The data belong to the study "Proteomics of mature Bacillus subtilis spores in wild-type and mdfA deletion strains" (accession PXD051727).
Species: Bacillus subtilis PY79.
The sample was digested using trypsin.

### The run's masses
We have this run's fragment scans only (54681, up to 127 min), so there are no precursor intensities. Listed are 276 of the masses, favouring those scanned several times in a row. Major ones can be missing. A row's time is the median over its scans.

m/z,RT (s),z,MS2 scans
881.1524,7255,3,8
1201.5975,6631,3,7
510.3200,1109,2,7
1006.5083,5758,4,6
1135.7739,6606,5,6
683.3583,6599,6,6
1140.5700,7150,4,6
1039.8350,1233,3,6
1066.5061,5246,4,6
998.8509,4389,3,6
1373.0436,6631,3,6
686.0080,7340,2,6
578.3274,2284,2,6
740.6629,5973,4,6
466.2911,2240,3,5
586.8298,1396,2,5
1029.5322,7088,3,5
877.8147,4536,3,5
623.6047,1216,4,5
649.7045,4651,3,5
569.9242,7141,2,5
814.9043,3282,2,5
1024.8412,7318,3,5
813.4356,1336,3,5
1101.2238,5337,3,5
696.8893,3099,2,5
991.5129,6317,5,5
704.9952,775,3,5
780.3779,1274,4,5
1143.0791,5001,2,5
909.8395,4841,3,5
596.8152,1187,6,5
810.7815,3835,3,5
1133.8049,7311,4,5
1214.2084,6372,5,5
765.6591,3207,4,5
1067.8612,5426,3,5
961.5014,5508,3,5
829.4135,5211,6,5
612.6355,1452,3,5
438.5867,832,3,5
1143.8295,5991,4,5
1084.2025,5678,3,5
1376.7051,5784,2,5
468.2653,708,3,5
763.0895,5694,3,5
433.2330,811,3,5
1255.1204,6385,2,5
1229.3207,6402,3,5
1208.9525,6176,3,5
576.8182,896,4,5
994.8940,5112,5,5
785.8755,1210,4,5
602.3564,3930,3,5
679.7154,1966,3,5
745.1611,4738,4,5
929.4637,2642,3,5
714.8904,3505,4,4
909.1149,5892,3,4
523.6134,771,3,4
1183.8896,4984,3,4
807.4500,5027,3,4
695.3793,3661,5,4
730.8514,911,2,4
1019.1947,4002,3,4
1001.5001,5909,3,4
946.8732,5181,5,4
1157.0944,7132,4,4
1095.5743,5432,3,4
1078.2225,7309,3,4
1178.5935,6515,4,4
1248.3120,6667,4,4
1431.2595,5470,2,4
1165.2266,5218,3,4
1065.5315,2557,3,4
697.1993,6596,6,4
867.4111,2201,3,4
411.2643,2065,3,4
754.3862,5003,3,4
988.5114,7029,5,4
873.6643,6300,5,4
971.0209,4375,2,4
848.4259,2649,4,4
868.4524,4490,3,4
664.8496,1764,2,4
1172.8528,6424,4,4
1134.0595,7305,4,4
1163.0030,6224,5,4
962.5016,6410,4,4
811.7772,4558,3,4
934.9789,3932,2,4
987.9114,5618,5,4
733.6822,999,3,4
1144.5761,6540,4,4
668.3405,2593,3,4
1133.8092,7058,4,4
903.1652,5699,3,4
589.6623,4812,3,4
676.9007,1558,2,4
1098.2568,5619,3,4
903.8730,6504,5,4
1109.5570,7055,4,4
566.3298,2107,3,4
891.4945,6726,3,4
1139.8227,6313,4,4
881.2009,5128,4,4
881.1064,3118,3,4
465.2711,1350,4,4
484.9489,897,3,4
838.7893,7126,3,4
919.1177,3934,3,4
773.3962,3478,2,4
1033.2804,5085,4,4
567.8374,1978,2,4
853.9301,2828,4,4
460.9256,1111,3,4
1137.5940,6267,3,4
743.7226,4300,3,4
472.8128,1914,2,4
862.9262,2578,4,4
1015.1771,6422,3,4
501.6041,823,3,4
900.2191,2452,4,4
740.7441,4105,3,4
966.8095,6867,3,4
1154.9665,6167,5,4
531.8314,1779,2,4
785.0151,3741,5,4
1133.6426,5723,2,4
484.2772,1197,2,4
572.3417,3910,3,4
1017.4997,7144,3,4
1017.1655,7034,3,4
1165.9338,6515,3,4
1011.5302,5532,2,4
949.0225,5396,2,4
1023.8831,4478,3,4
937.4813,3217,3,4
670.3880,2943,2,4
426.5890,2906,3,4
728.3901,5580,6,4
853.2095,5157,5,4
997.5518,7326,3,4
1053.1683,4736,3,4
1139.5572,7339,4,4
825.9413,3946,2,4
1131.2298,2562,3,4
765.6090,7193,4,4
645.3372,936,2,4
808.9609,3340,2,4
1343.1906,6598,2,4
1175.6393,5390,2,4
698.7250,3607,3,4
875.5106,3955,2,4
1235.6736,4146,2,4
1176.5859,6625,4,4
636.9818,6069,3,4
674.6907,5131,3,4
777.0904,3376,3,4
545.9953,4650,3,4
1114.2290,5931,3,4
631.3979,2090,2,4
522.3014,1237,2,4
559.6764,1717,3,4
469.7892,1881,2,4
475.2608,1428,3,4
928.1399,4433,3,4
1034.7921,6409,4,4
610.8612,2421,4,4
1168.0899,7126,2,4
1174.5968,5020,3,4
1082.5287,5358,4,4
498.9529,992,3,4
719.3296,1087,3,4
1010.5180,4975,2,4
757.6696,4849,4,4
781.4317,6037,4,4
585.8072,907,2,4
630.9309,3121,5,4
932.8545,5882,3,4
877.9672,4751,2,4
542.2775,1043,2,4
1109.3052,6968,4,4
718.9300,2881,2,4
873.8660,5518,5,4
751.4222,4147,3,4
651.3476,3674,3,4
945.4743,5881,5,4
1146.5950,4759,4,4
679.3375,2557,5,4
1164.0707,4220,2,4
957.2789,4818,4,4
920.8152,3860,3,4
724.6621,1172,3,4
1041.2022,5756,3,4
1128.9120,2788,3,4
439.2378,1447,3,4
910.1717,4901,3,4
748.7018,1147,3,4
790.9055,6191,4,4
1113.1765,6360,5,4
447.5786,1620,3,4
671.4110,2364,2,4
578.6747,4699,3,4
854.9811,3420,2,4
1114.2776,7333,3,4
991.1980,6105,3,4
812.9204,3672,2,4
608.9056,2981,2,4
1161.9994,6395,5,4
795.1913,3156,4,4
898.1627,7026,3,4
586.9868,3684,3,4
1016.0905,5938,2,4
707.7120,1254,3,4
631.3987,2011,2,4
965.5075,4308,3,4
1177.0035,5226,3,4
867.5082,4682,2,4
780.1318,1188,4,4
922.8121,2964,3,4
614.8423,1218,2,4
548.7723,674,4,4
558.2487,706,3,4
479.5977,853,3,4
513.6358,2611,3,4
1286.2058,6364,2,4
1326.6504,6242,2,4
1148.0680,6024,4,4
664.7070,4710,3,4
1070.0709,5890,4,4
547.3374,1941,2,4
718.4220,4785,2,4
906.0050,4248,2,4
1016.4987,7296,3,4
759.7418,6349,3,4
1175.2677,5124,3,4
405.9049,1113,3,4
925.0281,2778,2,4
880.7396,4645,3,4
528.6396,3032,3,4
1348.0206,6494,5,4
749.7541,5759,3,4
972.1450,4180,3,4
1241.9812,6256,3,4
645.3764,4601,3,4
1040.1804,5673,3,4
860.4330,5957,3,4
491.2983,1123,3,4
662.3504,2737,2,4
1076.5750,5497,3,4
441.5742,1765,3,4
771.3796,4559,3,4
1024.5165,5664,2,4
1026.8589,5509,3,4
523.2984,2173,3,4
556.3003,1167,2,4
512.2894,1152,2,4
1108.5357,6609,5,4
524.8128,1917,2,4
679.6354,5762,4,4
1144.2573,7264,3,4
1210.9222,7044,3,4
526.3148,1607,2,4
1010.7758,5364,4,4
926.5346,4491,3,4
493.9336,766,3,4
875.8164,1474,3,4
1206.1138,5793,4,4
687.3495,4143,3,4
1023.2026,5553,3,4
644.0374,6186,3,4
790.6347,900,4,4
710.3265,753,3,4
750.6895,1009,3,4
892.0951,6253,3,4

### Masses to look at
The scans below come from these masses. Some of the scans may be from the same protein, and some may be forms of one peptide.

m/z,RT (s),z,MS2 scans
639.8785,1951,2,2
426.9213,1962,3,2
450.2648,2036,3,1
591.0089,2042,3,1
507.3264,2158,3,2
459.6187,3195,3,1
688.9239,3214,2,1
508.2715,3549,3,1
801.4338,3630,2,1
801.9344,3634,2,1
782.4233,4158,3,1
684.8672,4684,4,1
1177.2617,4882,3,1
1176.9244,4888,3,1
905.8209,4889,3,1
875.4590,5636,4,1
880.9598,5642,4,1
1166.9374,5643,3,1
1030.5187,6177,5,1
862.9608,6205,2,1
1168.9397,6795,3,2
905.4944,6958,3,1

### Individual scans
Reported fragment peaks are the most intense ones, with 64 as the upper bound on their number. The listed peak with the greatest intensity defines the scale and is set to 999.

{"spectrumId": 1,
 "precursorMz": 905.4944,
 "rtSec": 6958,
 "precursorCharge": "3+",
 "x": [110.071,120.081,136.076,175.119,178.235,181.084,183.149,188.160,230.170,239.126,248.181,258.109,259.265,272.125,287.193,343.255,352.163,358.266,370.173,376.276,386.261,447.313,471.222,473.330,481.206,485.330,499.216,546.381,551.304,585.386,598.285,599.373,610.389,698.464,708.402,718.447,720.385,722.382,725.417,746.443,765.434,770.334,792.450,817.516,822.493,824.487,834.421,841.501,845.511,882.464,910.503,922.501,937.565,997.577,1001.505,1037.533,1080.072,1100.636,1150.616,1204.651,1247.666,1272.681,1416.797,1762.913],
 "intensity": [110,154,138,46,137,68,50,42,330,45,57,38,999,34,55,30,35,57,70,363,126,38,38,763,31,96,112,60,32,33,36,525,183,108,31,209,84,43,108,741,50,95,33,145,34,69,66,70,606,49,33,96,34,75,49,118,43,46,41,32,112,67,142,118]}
Top hit: [+229.1629]-GVVNFVPGSGAEVGDYLVDHPK[+229.1629]
Estimated confidence: confident, 99%
Next best: none
Protein: 1-pyrroline-5-carboxylate dehydrogenase 2 (putC, P94391)
Assignments: 110.071 is H immonium | 120.081 is F immonium | 136.076 is Y immonium | 230.170 is intact tag | 258.109 is int GAE | 272.125 is int VGD | 287.193 is b1 | 352.163 is int VDH | 358.266 is a2 | 370.173 is int PGSGA | 376.276 is y1 | 386.261 is b2 | 473.330 is y2 | 485.330 is b3 | 499.216 is int PGSGAE | 599.373 is b4 | 610.389 is y3 | 718.447 is a5 | 725.417 is y4 | 746.443 is b5 | 817.516 is a6 | 824.487 is y5 | 845.511 is b6 | 937.565 is y6 | 1100.636 is y7 | 1272.681 is y9

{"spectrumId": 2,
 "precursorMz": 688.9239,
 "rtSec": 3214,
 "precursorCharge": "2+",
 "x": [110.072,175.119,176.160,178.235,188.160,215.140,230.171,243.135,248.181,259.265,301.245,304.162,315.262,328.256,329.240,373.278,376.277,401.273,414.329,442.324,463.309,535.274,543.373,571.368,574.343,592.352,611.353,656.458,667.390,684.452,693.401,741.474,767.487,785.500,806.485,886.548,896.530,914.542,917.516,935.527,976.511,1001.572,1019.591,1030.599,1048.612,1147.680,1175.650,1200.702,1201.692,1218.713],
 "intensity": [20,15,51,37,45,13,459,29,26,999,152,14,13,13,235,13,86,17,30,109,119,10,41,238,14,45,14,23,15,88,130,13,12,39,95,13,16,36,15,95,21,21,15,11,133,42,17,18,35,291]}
Top hit: [+229.1629]-VIEITESK[+229.1629]
Estimated confidence: confident, 99%
Next best: none
Protein: 1-pyrroline-5-carboxylate dehydrogenase 2 (putC, P94391)
Assignments: 215.140 is int IT | 230.171 is intact tag | 243.135 is int IE | 301.245 is a1 | 329.240 is b1 | 376.277 is y1 | 414.329 is a2 | 442.324 is b2 | 463.309 is y2 | 543.373 is a3 | 571.368 is b3 | 574.343 is y3-18 | 592.352 is y3 | 656.458 is a4 | 684.452 is b4 | 693.401 is y4 | 767.487 is b5-18 | 785.500 is b5 | 806.485 is y5 | 886.548 is a6 | 896.530 is b6-18 | 914.542 is b6 | 917.516 is y6-18 | 935.527 is y6 | 1001.572 is b7 | 1030.599 is y7-18 | 1048.612 is y7

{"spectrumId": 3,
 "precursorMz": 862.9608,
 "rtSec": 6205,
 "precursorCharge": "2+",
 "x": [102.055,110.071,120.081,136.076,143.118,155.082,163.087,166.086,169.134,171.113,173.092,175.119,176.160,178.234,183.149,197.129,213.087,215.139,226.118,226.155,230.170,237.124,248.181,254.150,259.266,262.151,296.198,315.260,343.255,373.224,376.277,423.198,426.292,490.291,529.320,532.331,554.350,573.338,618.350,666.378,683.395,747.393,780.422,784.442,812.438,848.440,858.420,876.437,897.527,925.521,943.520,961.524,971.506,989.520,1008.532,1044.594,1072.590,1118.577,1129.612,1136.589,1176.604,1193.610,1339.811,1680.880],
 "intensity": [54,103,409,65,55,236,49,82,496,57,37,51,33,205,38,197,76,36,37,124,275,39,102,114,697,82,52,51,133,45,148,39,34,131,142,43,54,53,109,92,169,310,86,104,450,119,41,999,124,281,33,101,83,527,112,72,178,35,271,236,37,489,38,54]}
Top hit: [+229.1629]-LM[+15.9949]QEEIFGPVVAF
Estimated confidence: confident, 99%
Next best: none
Protein: 1-pyrroline-5-carboxylate dehydrogenase 2 (putC, P94391)
Assignments: 102.055 is E immonium | 120.081 is F immonium | 166.086 is y1 | 230.170 is intact tag | 237.124 is y2 | 254.150 is int GPV | 296.198 is int PVV | 315.260 is a1 | 343.255 is b1 | 426.292 is b2-64 | 490.291 is b2 | 554.350 is b3-64 | 618.350 is b3 | 683.395 is b4-64 | 747.393 is b4 | 812.438 is b5-64 | 848.440 is a5 | 858.420 is b5-18 | 876.437 is b5 | 925.521 is b6-64 | 961.524 is a6 | 971.506 is b6-18 | 989.520 is b6 | 1072.590 is b7-64 | 1118.577 is b7-18 | 1129.612 is b8-64 | 1136.589 is b7 | 1193.610 is b8

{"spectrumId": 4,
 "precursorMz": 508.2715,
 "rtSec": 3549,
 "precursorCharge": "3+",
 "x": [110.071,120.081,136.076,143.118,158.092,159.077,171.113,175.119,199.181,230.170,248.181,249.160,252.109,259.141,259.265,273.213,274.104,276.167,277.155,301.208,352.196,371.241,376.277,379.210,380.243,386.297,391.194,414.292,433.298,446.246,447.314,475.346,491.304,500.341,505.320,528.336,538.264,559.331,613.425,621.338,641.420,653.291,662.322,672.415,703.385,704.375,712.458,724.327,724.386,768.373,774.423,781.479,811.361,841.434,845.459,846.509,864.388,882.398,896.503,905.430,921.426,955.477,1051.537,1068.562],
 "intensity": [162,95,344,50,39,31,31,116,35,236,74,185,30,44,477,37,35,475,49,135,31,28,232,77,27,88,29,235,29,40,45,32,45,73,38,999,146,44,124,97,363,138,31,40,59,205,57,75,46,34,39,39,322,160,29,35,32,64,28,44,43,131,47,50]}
Top hit: [+229.1629]-AINLASADFDTR
Estimated confidence: confident, 99%
Next best: none
Protein: Putative cysteine desulfurase IscS 2 (iscS2, O34874)
Assignments: 120.081 is F immonium | 158.092 is y1-17 | 159.077 is int AS | 175.119 is y1 | 230.170 is intact tag | 259.141 is y2-17 | 273.213 is a1 | 274.104 is int SAD | 276.167 is y2 | 301.208 is b1 | 386.297 is a2 | 391.194 is y3 | 414.292 is b2 | 500.341 is a3 | 528.336 is b3 | 538.264 is y4 | 613.425 is a4 | 641.420 is b4 | 653.291 is y5 | 712.458 is b5 | 724.327 is y6 | 781.479 is b6-18 | 811.361 is y7 | 864.388 is y8-18 | 882.398 is y8

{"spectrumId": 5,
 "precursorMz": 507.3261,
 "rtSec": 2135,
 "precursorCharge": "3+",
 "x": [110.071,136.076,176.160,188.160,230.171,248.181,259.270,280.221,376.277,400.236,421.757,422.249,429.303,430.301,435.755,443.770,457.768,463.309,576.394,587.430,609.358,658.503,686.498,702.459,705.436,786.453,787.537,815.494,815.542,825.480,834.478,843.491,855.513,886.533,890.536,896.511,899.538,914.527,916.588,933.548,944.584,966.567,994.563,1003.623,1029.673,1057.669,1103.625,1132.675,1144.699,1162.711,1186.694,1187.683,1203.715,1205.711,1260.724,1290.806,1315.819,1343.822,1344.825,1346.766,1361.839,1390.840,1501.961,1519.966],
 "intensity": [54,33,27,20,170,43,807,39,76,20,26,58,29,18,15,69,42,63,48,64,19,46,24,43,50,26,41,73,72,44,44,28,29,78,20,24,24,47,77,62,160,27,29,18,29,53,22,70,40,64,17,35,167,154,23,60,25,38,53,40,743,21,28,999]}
Top hit: [+229.1629]-K[+229.1629]VEELSK[+229.1629]
Estimated confidence: confident, 99%
Next best: none
Protein: Uncharacterized ABC transporter ATP-binding protein YhaQ (yhaQ, C0SPB4)
Assignments: 230.171 is intact tag | 376.277 is y1 | 463.309 is y2 | 576.394 is y3 | 587.430 is b1 | 658.503 is a2 | 686.498 is b2 | 705.436 is y4 | 815.542 is b3 | 834.478 is y5 | 916.588 is a4 | 933.548 is y6 | 944.584 is b4 | 1029.673 is a5 | 1057.669 is b5 | 1144.699 is b6 | 1519.966 is p

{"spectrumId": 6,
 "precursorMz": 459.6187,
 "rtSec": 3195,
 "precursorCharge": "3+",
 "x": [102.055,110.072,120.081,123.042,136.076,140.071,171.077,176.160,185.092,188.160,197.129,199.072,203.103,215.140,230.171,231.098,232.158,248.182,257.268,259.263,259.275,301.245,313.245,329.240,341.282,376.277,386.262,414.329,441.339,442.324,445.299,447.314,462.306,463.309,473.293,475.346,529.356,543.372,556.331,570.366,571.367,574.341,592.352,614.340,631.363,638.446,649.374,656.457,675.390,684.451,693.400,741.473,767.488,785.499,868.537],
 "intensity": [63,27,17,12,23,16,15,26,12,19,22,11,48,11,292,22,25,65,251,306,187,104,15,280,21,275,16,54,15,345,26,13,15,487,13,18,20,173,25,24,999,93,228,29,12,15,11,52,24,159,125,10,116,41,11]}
The same neutral mass as scan 2, at another charge and at about the same time. Shared peaks include that scan's b2, b3, b4, b5, y1, y2, y3 and y4.
Top hit: [+229.1629]-VIEITESK[+229.1629]
Estimated confidence: confident, 99%
Next best: none
Protein: 1-pyrroline-5-carboxylate dehydrogenase 2 (putC, P94391)
Assignments: 102.055 is E immonium | 197.129 is int IT-18 | 203.103 is int TE-28 | 215.140 is int IT | 230.171 is intact tag | 231.098 is int TE | 232.158 is y2^2+ | 301.245 is a1 | 329.240 is b1 | 376.277 is y1 | 414.329 is a2 | 442.324 is b2 | 445.299 is y2-18 | 463.309 is y2 | 543.372 is a3 | 571.367 is b3 | 574.341 is y3-18 | 592.352 is y3 | 656.457 is a4 | 675.390 is y4-18 | 684.451 is b4 | 693.400 is y4 | 767.488 is b5-18 | 785.499 is b5

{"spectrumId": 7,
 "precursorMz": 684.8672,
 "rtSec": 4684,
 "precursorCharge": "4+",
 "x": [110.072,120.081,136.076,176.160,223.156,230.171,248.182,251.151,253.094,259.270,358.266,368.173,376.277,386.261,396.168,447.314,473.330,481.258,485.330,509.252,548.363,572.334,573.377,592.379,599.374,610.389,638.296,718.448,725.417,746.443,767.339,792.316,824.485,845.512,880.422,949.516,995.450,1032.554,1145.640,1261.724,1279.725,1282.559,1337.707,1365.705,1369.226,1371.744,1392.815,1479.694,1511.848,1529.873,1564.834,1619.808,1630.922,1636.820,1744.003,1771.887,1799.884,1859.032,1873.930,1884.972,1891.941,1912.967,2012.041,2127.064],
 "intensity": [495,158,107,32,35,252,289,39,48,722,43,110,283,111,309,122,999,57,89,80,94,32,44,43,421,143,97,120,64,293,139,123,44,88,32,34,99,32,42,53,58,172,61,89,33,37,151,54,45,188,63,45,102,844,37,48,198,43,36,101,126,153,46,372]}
Compared with scan 1, the neutral mass is about 21.98 Da heavier. The peaks in common include that scan's b4, b5, b6, y1, y2, y3, y4 and y5.
Top hit: [+229.1629]-GVVNFVPGSGAEVGDYLVDHPK[+229.1629] with a sodium ion in place of a proton (+21.982 Da) (unlocalised)
Estimated confidence: probable, 90%
Next best: none
Protein: 1-pyrroline-5-carboxylate dehydrogenase 2 (putC, P94391)
Assignments: 110.072 is H immonium | 120.081 is F immonium | 136.076 is Y immonium | 230.171 is intact tag | 253.094 is int DH | 358.266 is a2 | 376.277 is y1 | 386.261 is b2 | 473.330 is y2 | 485.330 is b3 | 592.379 is y3-18 | 599.374 is b4 | 610.389 is y3 | 718.448 is a5 | 725.417 is y4 | 746.443 is b5 | 824.485 is y5 | 845.512 is b6 | 1337.707 is a12 | 1365.705 is b12 | 1371.744 is y10 | 1619.808 is b15-17 | 1636.820 is b15 | 1771.887 is a16 | 1799.884 is b16 | 1873.930 is y16-18 | 1884.972 is a17 | 1891.941 is y16 | 1912.967 is b17 | 2012.041 is b18 | 2127.064 is b19

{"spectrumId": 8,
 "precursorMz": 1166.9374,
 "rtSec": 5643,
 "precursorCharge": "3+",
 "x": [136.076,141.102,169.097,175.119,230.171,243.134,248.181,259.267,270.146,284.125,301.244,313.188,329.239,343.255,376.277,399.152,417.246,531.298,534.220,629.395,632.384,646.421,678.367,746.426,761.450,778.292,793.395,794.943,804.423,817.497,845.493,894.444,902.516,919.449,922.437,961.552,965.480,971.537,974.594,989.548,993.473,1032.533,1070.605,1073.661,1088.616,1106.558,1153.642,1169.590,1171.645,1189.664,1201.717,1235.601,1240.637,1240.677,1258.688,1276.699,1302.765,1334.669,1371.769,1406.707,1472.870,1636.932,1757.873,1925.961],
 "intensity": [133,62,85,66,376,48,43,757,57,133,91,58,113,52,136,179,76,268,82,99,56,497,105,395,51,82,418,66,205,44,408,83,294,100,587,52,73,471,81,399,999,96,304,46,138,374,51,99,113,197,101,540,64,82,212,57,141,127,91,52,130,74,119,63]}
Top hit: [+229.1629]-VSDFDEALEVANNTEYGLTGAVITNNRK[+229.1629]
Estimated confidence: confident, 99%
Next best: none
Protein: 1-pyrroline-5-carboxylate dehydrogenase 2 (putC, P94391)
Assignments: 136.076 is Y immonium | 230.171 is intact tag | 243.134 is int LE | 301.244 is a1 | 329.239 is b1 | 376.277 is y1 | 531.298 is b3 | 629.395 is y3-17 | 646.421 is y3 | 678.367 is b4 | 793.395 is b5 | 894.444 is a6 | 922.437 is b6 | 965.480 is a7 | 974.594 is y6 | 993.473 is b7 | 1073.661 is y7 | 1106.558 is b8 | 1201.717 is y9 | 1235.601 is b9 | 1302.765 is y10 | 1334.669 is b10 | 1472.870 is y12

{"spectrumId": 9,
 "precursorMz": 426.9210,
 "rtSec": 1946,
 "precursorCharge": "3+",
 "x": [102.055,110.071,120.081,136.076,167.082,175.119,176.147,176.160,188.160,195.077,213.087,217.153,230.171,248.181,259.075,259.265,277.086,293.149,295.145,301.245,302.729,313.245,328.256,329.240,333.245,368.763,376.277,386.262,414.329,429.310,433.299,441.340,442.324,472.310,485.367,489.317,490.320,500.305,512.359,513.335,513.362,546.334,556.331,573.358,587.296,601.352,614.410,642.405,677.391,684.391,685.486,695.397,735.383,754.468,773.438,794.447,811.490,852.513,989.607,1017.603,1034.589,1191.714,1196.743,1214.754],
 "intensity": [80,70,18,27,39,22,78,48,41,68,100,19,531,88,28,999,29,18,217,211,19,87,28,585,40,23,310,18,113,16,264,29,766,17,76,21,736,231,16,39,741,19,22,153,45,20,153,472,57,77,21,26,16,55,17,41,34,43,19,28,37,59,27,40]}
Top hit: [+229.1629]-VIAEM[+15.9949]GGK[+229.1629]
Estimated confidence: confident, 99%
Next best: none
Protein: 1-pyrroline-5-carboxylate dehydrogenase 2 (putC, P94391) (or a close relative)
Assignments: 102.055 is E immonium | 217.153 is y2^2+ | 230.171 is intact tag | 259.075 is int EM[+15.9949]-18 | 277.086 is int EM[+15.9949] | 301.245 is a1 | 329.240 is b1 | 376.277 is y1 | 414.329 is a2 | 433.299 is y2 | 442.324 is b2 | 472.310 is y3-18 | 485.367 is a3 | 490.320 is y3 | 513.362 is b3 | 573.358 is y4-64 | 614.410 is a4 | 642.405 is b4 | 773.438 is y6-64

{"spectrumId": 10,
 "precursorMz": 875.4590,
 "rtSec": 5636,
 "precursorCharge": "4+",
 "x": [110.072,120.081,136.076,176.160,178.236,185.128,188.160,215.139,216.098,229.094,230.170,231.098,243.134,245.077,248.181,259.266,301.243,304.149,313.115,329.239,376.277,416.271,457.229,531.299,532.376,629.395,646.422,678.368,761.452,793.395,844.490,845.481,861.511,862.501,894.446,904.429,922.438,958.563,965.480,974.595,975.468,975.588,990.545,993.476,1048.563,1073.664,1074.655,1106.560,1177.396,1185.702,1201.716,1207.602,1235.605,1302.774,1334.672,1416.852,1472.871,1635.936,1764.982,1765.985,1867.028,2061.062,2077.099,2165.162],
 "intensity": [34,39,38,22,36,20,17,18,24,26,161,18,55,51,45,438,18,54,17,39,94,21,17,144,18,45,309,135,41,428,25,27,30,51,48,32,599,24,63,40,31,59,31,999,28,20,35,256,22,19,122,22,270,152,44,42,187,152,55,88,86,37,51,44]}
The same neutral mass as scan 8, at another charge and at about the same time. The peaks in common include that scan's b10, y1, y3, y6, y7, y9, y10 and y12.
Top hit: [+229.1629]-VSDFDEALEVANNTEYGLTGAVITNNRK[+229.1629]
Estimated confidence: confident, 99%
Next best: none
Protein: 1-pyrroline-5-carboxylate dehydrogenase 2 (putC, P94391)
Assignments: 120.081 is F immonium | 136.076 is Y immonium | 185.128 is int AL | 215.139 is int LT | 216.098 is int NT | 229.094 is int NN | 230.170 is intact tag | 231.098 is int TE | 243.134 is int LE | 245.077 is int DE | 301.243 is a1 | 329.239 is b1 | 376.277 is y1 | 416.271 is b2 | 531.299 is b3 | 532.376 is y2 | 629.395 is y3-17 | 646.422 is y3 | 678.368 is b4 | 793.395 is b5 | 844.490 is y5-17 | 861.511 is y5 | 894.446 is a6 | 904.429 is b6-18 | 922.438 is b6 | 965.480 is a7 | 974.595 is y6 | 975.468 is b7-18 | 990.545 is y16^2+ | 993.476 is b7 | 1073.664 is y7 | 1106.560 is b8 | 1201.716 is y9 | 1207.602 is a9 | 1235.605 is b9 | 1302.774 is y10 | 1334.672 is b10 | 1472.871 is y12 | 1635.936 is y13 | 1764.982 is y14 | 1765.985 is y14 iso1 | 2077.099 is y17-17 | 2165.162 is y18

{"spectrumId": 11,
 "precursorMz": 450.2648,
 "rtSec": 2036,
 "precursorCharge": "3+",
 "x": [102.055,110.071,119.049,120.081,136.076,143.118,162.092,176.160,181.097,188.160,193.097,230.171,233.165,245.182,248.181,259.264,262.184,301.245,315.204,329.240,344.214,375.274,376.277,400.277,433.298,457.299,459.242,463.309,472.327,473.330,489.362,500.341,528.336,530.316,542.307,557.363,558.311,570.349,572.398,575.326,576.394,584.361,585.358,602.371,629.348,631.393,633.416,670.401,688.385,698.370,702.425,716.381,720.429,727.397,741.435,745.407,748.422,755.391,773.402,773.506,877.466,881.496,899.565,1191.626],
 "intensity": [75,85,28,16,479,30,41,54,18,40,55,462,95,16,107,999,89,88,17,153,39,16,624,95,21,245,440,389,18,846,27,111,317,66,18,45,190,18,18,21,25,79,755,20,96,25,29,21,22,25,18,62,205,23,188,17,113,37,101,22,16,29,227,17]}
Top hit: [+229.1629]-NDVASGISK[+229.1629]
Estimated confidence: confident, 99%
Next best: none
Protein: Orotate phosphoribosyltransferase (pyrE, P25972)
Assignments: 230.171 is intact tag | 344.214 is b1 | 376.277 is y1 | 459.242 is b2 | 463.309 is y2 | 530.316 is a3 | 558.311 is b3 | 576.394 is y3 | 629.348 is b4 | 633.416 is y4 | 688.385 is a5 | 698.370 is b5-18 | 716.381 is b5 | 745.407 is a6 | 755.391 is b6-18 | 773.402 is b6
Likely interfering peptide: [+229.1629]-VAGAGYEPK[+229.1629] (3+, m/z 450.60): 400.277 is b2 | 457.299 is b3 | 473.330 is y2 | 528.336 is b4 | 585.358 is b5 | 602.371 is y3 | 748.422 is b6 | 877.466 is b7

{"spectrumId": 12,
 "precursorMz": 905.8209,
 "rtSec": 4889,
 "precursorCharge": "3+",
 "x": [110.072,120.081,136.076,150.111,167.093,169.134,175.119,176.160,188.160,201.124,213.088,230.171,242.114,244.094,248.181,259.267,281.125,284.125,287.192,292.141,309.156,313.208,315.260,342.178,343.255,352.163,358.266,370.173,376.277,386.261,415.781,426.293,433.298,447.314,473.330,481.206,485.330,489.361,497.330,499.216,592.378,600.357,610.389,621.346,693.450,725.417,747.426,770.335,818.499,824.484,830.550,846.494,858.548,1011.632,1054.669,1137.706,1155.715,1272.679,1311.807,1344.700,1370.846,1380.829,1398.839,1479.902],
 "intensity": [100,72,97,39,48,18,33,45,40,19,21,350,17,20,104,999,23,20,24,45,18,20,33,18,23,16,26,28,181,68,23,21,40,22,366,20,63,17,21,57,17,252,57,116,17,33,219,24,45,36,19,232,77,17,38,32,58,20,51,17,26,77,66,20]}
Relative to scan 1, the neutral mass is about 0.98 Da heavier. Recurring here: that scan's b2, b3, y1, y2, y3, y4, y5 and y9. Shifted by that mass: that scan's b4 to 600.357, b5 to 747.426, b6 to 846.494.
Top hit: [+229.1629]-GVVN[+0.9840]FVPGSGAEVGDYLVDHPK[+229.1629]
Estimated confidence: confident, 99%
Next best: none
Protein: 1-pyrroline-5-carboxylate dehydrogenase 2 (putC, P94391)
Assignments: 110.072 is H immonium | 120.081 is F immonium | 136.076 is Y immonium | 230.171 is intact tag | 242.114 is int PGS | 287.192 is b1 | 352.163 is int VDH | 358.266 is a2 | 370.173 is int PGSGA | 376.277 is y1 | 386.261 is b2 | 473.330 is y2 | 485.330 is b3 | 499.216 is int PGSGAE | 592.378 is y3-18 | 600.357 is b4 | 610.389 is y3 | 725.417 is y4 | 747.426 is b5 | 818.499 is a6 | 824.484 is y5 | 846.494 is b6 | 1272.679 is y9 | 1344.700 is b12

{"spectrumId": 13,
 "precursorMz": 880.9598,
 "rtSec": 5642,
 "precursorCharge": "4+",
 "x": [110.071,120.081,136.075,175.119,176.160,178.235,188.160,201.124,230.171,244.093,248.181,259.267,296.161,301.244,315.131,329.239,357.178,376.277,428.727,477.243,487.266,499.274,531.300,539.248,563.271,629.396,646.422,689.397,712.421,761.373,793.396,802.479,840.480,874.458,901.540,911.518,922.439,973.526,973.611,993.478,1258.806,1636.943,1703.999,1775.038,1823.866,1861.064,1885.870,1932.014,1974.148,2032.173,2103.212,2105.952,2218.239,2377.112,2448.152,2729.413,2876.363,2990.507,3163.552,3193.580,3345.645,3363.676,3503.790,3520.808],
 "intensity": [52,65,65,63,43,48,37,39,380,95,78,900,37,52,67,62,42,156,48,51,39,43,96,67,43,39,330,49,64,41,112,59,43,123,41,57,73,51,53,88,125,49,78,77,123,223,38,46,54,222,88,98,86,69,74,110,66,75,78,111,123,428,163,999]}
Top hit: [+229.1629]-VSDFDEALEVANNTEYGLTGAVITNNRK[+229.1629] with a sodium ion in place of a proton (+21.982 Da) (unlocalised)
Estimated confidence: possible, 40%
Next best: anything else (possible, 60%)
Protein: 1-pyrroline-5-carboxylate dehydrogenase 2 (putC, P94391), if the peptide is right
Assignments: 120.081 is F immonium | 136.075 is Y immonium | 230.171 is intact tag | 301.244 is a1 | 329.239 is b1 | 376.277 is y1 | 531.300 is b3 | 629.396 is y3-17 | 646.422 is y3 | 793.396 is b5 | 922.439 is b6 | 993.478 is b7 | 1885.870 is b15 | 2105.952 is b17 | 2377.112 is b20 | 2448.152 is b21 | 2990.507 is y25 | 3520.808 is p

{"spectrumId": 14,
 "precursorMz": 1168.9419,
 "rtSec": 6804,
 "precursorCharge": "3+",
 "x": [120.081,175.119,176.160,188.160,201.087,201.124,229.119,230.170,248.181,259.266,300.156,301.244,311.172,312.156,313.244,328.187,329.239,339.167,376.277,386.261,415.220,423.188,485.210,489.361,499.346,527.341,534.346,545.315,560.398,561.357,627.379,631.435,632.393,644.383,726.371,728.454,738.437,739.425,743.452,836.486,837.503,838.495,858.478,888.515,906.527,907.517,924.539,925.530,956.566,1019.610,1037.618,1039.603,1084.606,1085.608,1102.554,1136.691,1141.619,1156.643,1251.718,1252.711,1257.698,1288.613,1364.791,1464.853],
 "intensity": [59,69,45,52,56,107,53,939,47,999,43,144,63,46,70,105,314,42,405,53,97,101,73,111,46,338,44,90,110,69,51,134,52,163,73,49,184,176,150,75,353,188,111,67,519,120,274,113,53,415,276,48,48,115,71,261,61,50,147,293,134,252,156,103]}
Top hit: [+229.1629]-DTVVVDEDADIELAAQSIFTSAFGFAGQK[+229.1629] as its M+2 isotope
Estimated confidence: probable, 90%
Next best: none
Protein: 1-pyrroline-5-carboxylate dehydrogenase 2 (putC, P94391)
Assignments: 120.081 is F immonium | 230.170 is intact tag | 376.277 is y1 | 545.315 is b3 | 561.357 is y3 | 632.393 is y4 | 644.383 is b4 | 743.452 is b5 | 836.486 is y6 | 858.478 is b6 | 1102.554 is b8 | 1141.619 is y9 | 1288.613 is b10

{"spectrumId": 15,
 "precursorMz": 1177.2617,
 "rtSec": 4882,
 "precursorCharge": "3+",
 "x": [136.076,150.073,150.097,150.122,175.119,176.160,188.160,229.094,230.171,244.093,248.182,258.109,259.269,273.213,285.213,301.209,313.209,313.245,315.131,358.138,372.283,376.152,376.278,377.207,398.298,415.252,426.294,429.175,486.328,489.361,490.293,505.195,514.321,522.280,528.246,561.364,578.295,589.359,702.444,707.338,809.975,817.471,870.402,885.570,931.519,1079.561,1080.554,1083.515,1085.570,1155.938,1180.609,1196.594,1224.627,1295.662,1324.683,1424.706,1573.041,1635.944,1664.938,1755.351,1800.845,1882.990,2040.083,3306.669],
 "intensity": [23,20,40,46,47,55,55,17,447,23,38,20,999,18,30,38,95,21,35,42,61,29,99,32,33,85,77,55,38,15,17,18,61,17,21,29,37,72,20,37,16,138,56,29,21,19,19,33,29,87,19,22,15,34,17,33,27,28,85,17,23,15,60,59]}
Top hit: [+229.1629]-M[+15.9949]IYLDNSSTTK[+229.1629]PYDEVLNVYEQTSSR as its M+2 isotope
Estimated confidence: probable, 85%
Next best: anything else (unlikely, 15%)
Protein: Putative cysteine desulfurase IscS 2 (iscS2, O34874)
Assignments: 136.076 is Y immonium | 175.119 is y1 | 230.171 is intact tag | 377.207 is b1 | 426.294 is b2-64 | 490.293 is b2 | 578.295 is y5 | 589.359 is b3-64 | 702.444 is b4-64 | 707.338 is y6 | 817.471 is b5-64 | 870.402 is y7 | 931.519 is b6-64 | 1083.515 is y9 | 1196.594 is y10 | 1295.662 is y11 | 1424.706 is y12 | 1664.938 is b11-64 | 2040.083 is b14-64

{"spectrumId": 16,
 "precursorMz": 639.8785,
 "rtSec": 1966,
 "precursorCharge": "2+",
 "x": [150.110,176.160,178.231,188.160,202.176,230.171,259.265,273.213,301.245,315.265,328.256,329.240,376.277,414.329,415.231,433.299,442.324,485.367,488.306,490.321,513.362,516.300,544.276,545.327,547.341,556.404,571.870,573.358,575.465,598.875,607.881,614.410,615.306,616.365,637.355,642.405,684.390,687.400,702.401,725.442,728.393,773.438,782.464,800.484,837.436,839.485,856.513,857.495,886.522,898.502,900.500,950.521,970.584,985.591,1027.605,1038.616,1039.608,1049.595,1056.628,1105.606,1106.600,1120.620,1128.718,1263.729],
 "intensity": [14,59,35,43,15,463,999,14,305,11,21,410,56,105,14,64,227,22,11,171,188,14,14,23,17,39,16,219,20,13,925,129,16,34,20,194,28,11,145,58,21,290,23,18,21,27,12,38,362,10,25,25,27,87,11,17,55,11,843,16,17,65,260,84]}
Same neutral mass as scan 9, at another charge and at about the same time. Shared peaks include that scan's b1, b2, b3, b4, y1, y2 and y3.
Top hit: [+229.1629]-VIAEM[+15.9949]GGK[+229.1629]
Estimated confidence: confident, 99%
Next best: none
Protein: 1-pyrroline-5-carboxylate dehydrogenase 2 (putC, P94391) (or a close relative)
Assignments: 230.171 is intact tag | 301.245 is a1 | 329.240 is b1 | 376.277 is y1 | 414.329 is a2 | 433.299 is y2 | 442.324 is b2 | 485.367 is a3 | 490.321 is y3 | 513.362 is b3 | 573.358 is y4-64 | 607.881 is p-64^2+ | 614.410 is a4 | 637.355 is y4 | 642.405 is b4 | 702.401 is y5-64 | 725.442 is b5-64 | 773.438 is y6-64 | 782.464 is b6-64 | 837.436 is y6 | 839.485 is b7-64 | 886.522 is y7-64 | 950.521 is y7

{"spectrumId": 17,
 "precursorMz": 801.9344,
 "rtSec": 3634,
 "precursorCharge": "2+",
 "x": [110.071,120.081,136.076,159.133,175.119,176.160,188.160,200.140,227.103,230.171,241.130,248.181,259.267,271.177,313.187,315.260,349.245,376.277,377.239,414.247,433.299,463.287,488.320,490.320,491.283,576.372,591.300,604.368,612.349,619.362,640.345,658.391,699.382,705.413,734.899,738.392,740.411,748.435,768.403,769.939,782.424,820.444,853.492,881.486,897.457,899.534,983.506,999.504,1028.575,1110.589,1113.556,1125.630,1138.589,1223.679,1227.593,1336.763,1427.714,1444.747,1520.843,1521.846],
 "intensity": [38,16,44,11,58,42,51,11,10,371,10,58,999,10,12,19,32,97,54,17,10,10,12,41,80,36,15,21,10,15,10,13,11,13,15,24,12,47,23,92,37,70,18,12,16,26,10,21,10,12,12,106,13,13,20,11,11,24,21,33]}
Top hit: [+229.1629]-FNITDYENK[+229.1629] as its M+1 isotope
Estimated confidence: confident, 99%
Next best: none
Protein: Uncharacterized ABC transporter ATP-binding protein YhaQ (yhaQ, C0SPB4)
Assignments: 120.081 is F immonium | 136.076 is Y immonium | 230.171 is intact tag | 349.245 is a1 | 376.277 is y1 | 377.239 is b1 | 463.287 is a2 | 490.320 is y2 | 491.283 is b2 | 576.372 is a3 | 604.368 is b3 | 619.362 is y3 | 705.413 is b4 | 782.424 is y4 | 820.444 is b5 | 897.457 is y5 | 983.506 is b6

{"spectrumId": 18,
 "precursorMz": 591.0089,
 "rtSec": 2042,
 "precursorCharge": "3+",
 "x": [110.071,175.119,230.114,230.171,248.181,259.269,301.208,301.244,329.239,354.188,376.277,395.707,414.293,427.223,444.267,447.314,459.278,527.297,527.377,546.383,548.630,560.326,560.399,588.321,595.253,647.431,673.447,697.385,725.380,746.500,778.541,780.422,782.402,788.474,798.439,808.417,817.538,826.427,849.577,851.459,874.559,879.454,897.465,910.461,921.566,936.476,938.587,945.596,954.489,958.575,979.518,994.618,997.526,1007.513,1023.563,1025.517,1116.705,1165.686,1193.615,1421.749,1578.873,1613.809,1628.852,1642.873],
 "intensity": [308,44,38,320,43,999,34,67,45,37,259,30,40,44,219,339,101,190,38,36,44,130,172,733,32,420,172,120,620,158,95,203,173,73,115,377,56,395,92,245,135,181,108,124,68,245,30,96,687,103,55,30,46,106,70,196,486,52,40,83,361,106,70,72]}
Top hit: [+229.1629]-AGTEHTAGAVSLAK[+229.1629]
Estimated confidence: confident, 99%
Next best: none
Protein: Putative cysteine desulfurase IscS 2 (iscS2, O34874)
Assignments: 110.071 is H immonium | 230.114 is int TAG | 230.171 is intact tag | 301.208 is b1 | 354.188 is b5-18^2+ | 376.277 is y1 | 447.314 is y2 | 459.278 is b3 | 560.326 is a4 | 560.399 is y3 | 588.321 is b4 | 647.431 is y4 | 697.385 is a5 | 725.380 is b5 | 746.500 is y5 | 798.439 is a6 | 808.417 is b6-18 | 817.538 is y6 | 826.427 is b6 | 874.559 is y7 | 879.454 is b7-18 | 897.465 is b7 | 936.476 is b8-18 | 945.596 is y8 | 954.489 is b8 | 997.526 is a9 | 1007.513 is b9-18 | 1025.517 is b9 | 1165.686 is y10-18 | 1193.615 is b11-18

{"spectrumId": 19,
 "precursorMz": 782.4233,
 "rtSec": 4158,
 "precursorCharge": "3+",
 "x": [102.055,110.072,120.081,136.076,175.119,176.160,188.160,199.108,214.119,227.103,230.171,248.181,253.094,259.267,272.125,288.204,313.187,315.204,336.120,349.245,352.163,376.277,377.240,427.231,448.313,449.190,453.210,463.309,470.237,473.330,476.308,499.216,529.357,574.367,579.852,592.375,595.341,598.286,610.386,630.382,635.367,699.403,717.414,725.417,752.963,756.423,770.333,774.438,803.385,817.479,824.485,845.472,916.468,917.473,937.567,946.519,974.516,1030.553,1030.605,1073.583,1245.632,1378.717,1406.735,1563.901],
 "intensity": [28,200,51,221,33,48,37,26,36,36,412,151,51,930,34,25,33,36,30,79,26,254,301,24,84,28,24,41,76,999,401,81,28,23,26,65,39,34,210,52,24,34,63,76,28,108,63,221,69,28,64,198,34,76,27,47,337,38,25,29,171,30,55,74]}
Compared with scan 1, this peptide measures about 369.21 Da lighter. The peaks in common include scan 1's y1, y2, y3, y4, y5 and y6. Moved by the same mass: that scan's b5 to 377.240 (b1 here), b6 to 476.308 (b2 here).
Top hit: [+229.1629]-FVPGSGAEVGDYLVDHPK[+229.1629]
Estimated confidence: confident, 99%
Next best: none
Protein: 1-pyrroline-5-carboxylate dehydrogenase 2 (putC, P94391)
Assignments: 102.055 is E immonium | 110.072 is H immonium | 120.081 is F immonium | 136.076 is Y immonium | 230.171 is intact tag | 253.094 is int DH | 272.125 is int VGD | 336.120 is int GDY | 349.245 is a1 | 352.163 is int VDH | 376.277 is y1 | 377.240 is b1 | 448.313 is a2 | 473.330 is y2 | 476.308 is b2 | 499.216 is int PGSGAE | 592.375 is y3-18 | 610.386 is y3 | 630.382 is b4 | 699.403 is b5-18 | 717.414 is b5 | 725.417 is y4 | 756.423 is b6-18 | 774.438 is b6 | 817.479 is a7 | 824.485 is y5 | 845.472 is b7 | 937.567 is y6 | 946.519 is a8 | 974.516 is b8 | 1073.583 is b9 | 1245.632 is b11

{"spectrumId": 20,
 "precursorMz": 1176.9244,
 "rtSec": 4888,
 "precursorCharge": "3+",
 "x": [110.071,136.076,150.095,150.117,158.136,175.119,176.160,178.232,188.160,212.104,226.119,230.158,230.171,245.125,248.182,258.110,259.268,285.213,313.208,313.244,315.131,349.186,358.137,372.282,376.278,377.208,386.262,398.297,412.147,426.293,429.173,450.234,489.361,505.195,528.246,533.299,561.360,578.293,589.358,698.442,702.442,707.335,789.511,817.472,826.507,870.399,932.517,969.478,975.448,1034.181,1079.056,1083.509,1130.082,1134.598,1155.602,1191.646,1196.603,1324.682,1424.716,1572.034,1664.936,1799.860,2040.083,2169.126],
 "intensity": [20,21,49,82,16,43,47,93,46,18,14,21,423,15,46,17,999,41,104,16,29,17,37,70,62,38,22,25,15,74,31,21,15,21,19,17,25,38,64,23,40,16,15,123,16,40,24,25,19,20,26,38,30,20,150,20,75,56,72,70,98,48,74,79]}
Top hit: [+229.1629]-M[+15.9949]IYLDNSSTTK[+229.1629]PYDEVLNVYEQTSSR as its M+1 isotope
Estimated confidence: likely, 80%
Next best: [+229.1629]-M[+15.9949]IYLDN[+0.9840]SSTTK[+229.1629]PYDEVLNVYEQTSSR (unlikely, 10%)
Deamidation and a 13C precursor both add about 1 Da.
Protein: Putative cysteine desulfurase IscS 2 (iscS2, O34874)
Assignments (first sequence): 136.076 is Y immonium | 175.119 is y1 | 230.171 is intact tag | 245.125 is y2-17 | 349.186 is y3 | 377.208 is b1 | 426.293 is b2-64 | 450.234 is y4 | 578.293 is y5 | 589.358 is b3-64 | 702.442 is b4-64 | 707.335 is y6 | 817.472 is b5-64 | 870.399 is y7 | 969.478 is y8 | 1079.056 is y16^2+ | 1083.509 is y9 | 1196.603 is y10 | 1424.716 is y12 | 1664.936 is b11-64 | 1799.860 is y15 | 2040.083 is b14-64 | 2169.126 is b15-64

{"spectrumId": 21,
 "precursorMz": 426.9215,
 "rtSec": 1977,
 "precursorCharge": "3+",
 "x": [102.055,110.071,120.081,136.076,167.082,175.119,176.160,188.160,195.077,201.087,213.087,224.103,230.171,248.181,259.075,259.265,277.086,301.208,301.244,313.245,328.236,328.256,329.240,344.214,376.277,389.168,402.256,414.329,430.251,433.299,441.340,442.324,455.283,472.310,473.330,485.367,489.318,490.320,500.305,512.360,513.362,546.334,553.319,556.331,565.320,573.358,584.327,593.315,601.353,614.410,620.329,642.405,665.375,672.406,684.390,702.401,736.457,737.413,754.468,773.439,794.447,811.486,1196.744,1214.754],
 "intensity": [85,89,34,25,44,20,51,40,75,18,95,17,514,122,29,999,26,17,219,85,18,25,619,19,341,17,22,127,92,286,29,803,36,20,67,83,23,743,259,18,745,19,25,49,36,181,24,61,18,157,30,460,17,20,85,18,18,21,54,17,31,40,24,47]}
Same neutral mass as scan 16, in a different charge state and at about the same time. The peaks in common include scan 16's b1, b2, b3, b4, y1, y2 and y3.
Top hit: [+229.1629]-VIAEM[+15.9949]GGK[+229.1629]
Estimated confidence: confident, 99%
Next best: none
Protein: 1-pyrroline-5-carboxylate dehydrogenase 2 (putC, P94391) (or a close relative)
Assignments: 102.055 is E immonium | 201.087 is int AE | 230.171 is intact tag | 259.075 is int EM[+15.9949]-18 | 277.086 is int EM[+15.9949] | 301.244 is a1 | 329.240 is b1 | 376.277 is y1 | 414.329 is a2 | 433.299 is y2 | 442.324 is b2 | 472.310 is y3-18 | 485.367 is a3 | 490.320 is y3 | 513.362 is b3 | 573.358 is y4-64 | 614.410 is a4 | 620.329 is y4-17 | 642.405 is b4 | 702.401 is y5-64 | 773.439 is y6-64

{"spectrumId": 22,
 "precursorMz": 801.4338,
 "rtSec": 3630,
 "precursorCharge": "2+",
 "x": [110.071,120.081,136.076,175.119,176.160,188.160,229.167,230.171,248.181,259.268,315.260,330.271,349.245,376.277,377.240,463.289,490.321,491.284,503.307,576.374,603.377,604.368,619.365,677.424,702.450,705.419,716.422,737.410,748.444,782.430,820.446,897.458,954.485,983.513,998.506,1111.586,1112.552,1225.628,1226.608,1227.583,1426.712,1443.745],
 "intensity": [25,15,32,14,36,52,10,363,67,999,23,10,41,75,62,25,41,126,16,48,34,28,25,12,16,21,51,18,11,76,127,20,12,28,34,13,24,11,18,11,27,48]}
Top hit: [+229.1629]-FNITDYENK[+229.1629]
Estimated confidence: confident, 99%
Next best: none
Protein: Uncharacterized ABC transporter ATP-binding protein YhaQ (yhaQ, C0SPB4)
Assignments: 120.081 is F immonium | 136.076 is Y immonium | 230.171 is intact tag | 349.245 is a1 | 376.277 is y1 | 377.240 is b1 | 463.289 is a2 | 490.321 is y2 | 491.284 is b2 | 576.374 is a3 | 604.368 is b3 | 619.365 is y3 | 677.424 is a4 | 705.419 is b4 | 782.430 is y4 | 820.446 is b5 | 897.458 is y5 | 983.513 is b6 | 998.506 is y6 | 1111.586 is y7 | 1112.552 is b7 | 1225.628 is y8

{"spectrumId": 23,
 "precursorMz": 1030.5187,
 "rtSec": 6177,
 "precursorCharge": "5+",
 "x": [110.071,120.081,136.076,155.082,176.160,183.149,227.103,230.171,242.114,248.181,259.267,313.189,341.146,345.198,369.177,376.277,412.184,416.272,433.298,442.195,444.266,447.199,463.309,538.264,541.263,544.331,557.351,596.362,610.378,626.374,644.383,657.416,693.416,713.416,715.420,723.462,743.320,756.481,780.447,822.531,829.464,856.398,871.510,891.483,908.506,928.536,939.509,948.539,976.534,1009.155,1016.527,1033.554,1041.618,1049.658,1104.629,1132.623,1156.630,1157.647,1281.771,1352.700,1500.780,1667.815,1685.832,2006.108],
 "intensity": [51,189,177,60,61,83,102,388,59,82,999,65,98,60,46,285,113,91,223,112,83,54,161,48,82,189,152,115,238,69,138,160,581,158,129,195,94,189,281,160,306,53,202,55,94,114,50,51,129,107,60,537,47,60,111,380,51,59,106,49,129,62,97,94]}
Top hit: none found

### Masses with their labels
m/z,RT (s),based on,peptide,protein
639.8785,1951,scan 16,[+229.1629]-VIAEM[+15.9949]GGK[+229.1629],putC (or a close relative)
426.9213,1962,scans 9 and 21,[+229.1629]-VIAEM[+15.9949]GGK[+229.1629],putC (or a close relative)
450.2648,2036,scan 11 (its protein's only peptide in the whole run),[+229.1629]-NDVASGISK[+229.1629],pyrE (rests on one peptide)
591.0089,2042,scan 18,[+229.1629]-AGTEHTAGAVSLAK[+229.1629],iscS2
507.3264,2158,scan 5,[+229.1629]-K[+229.1629]VEELSK[+229.1629],yhaQ
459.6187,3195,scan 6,[+229.1629]-VIEITESK[+229.1629],putC
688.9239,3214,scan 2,[+229.1629]-VIEITESK[+229.1629],putC
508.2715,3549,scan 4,[+229.1629]-AINLASADFDTR,iscS2
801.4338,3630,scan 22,[+229.1629]-FNITDYENK[+229.1629],yhaQ
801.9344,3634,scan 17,[+229.1629]-FNITDYENK[+229.1629] as its M+1 isotope,yhaQ
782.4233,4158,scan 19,[+229.1629]-FVPGSGAEVGDYLVDHPK[+229.1629],putC
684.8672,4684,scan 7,"[+229.1629]-GVVNFVPGSGAEVGDYLVDHPK[+229.1629] plus a sodium ion in place of a proton (+21.982 Da), site not determined",putC
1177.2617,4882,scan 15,[+229.1629]-M[+15.9949]IYLDNSSTTK[+229.1629]PYDEVLNVYEQTSSR as its M+2 isotope,iscS2
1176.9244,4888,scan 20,[+229.1629]-M[+15.9949]IYLDNSSTTK[+229.1629]PYDEVLNVYEQTSSR as its M+1 isotope (uncertain),iscS2
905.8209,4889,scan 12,[+229.1629]-GVVN[+0.9840]FVPGSGAEVGDYLVDHPK[+229.1629],putC
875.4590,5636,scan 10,[+229.1629]-VSDFDEALEVANNTEYGLTGAVITNNRK[+229.1629],putC
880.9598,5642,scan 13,[+229.1629]-VSDFDEALEVANNTEYGLTGAVITNNRK[+229.1629] with a sodium ion in place of a proton (+21.982 Da); the site is not settled (only a guess),"putC, if the peptide is right"
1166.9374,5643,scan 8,[+229.1629]-VSDFDEALEVANNTEYGLTGAVITNNRK[+229.1629],putC
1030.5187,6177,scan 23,unknown,-
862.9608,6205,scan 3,[+229.1629]-LM[+15.9949]QEEIFGPVVAF,putC
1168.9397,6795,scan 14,[+229.1629]-DTVVVDEDADIELAAQSIFTSAFGFAGQK[+229.1629] as its M+2 isotope,putC
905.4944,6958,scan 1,[+229.1629]-GVVNFVPGSGAEVGDYLVDHPK[+229.1629],putC

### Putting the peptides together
- Scans 1, 2, 3, 6, 7, 8, 9, 10, 12, 14, 16, 19 and 21: 7 peptides of 1-pyrroline-5-carboxylate dehydrogenase 2 (putC, P94391). These scans cover residues 229-250, 283-319, 340-347, 412-424 and 427-454 of its 515 residues. 1 of the peptides could also come from a close relative. Scan 13 may belong here too.
- Scans 4, 15, 18 and 20: 3 peptides of Putative cysteine desulfurase IscS 2 (iscS2, O34874). These scans cover residues 1-26 and 235-260 of its 381 residues.
- Scans 5, 17 and 22: 2 peptides of Uncharacterized ABC transporter ATP-binding protein YhaQ (yhaQ, C0SPB4). These scans cover residues 117-132 of its 298 residues.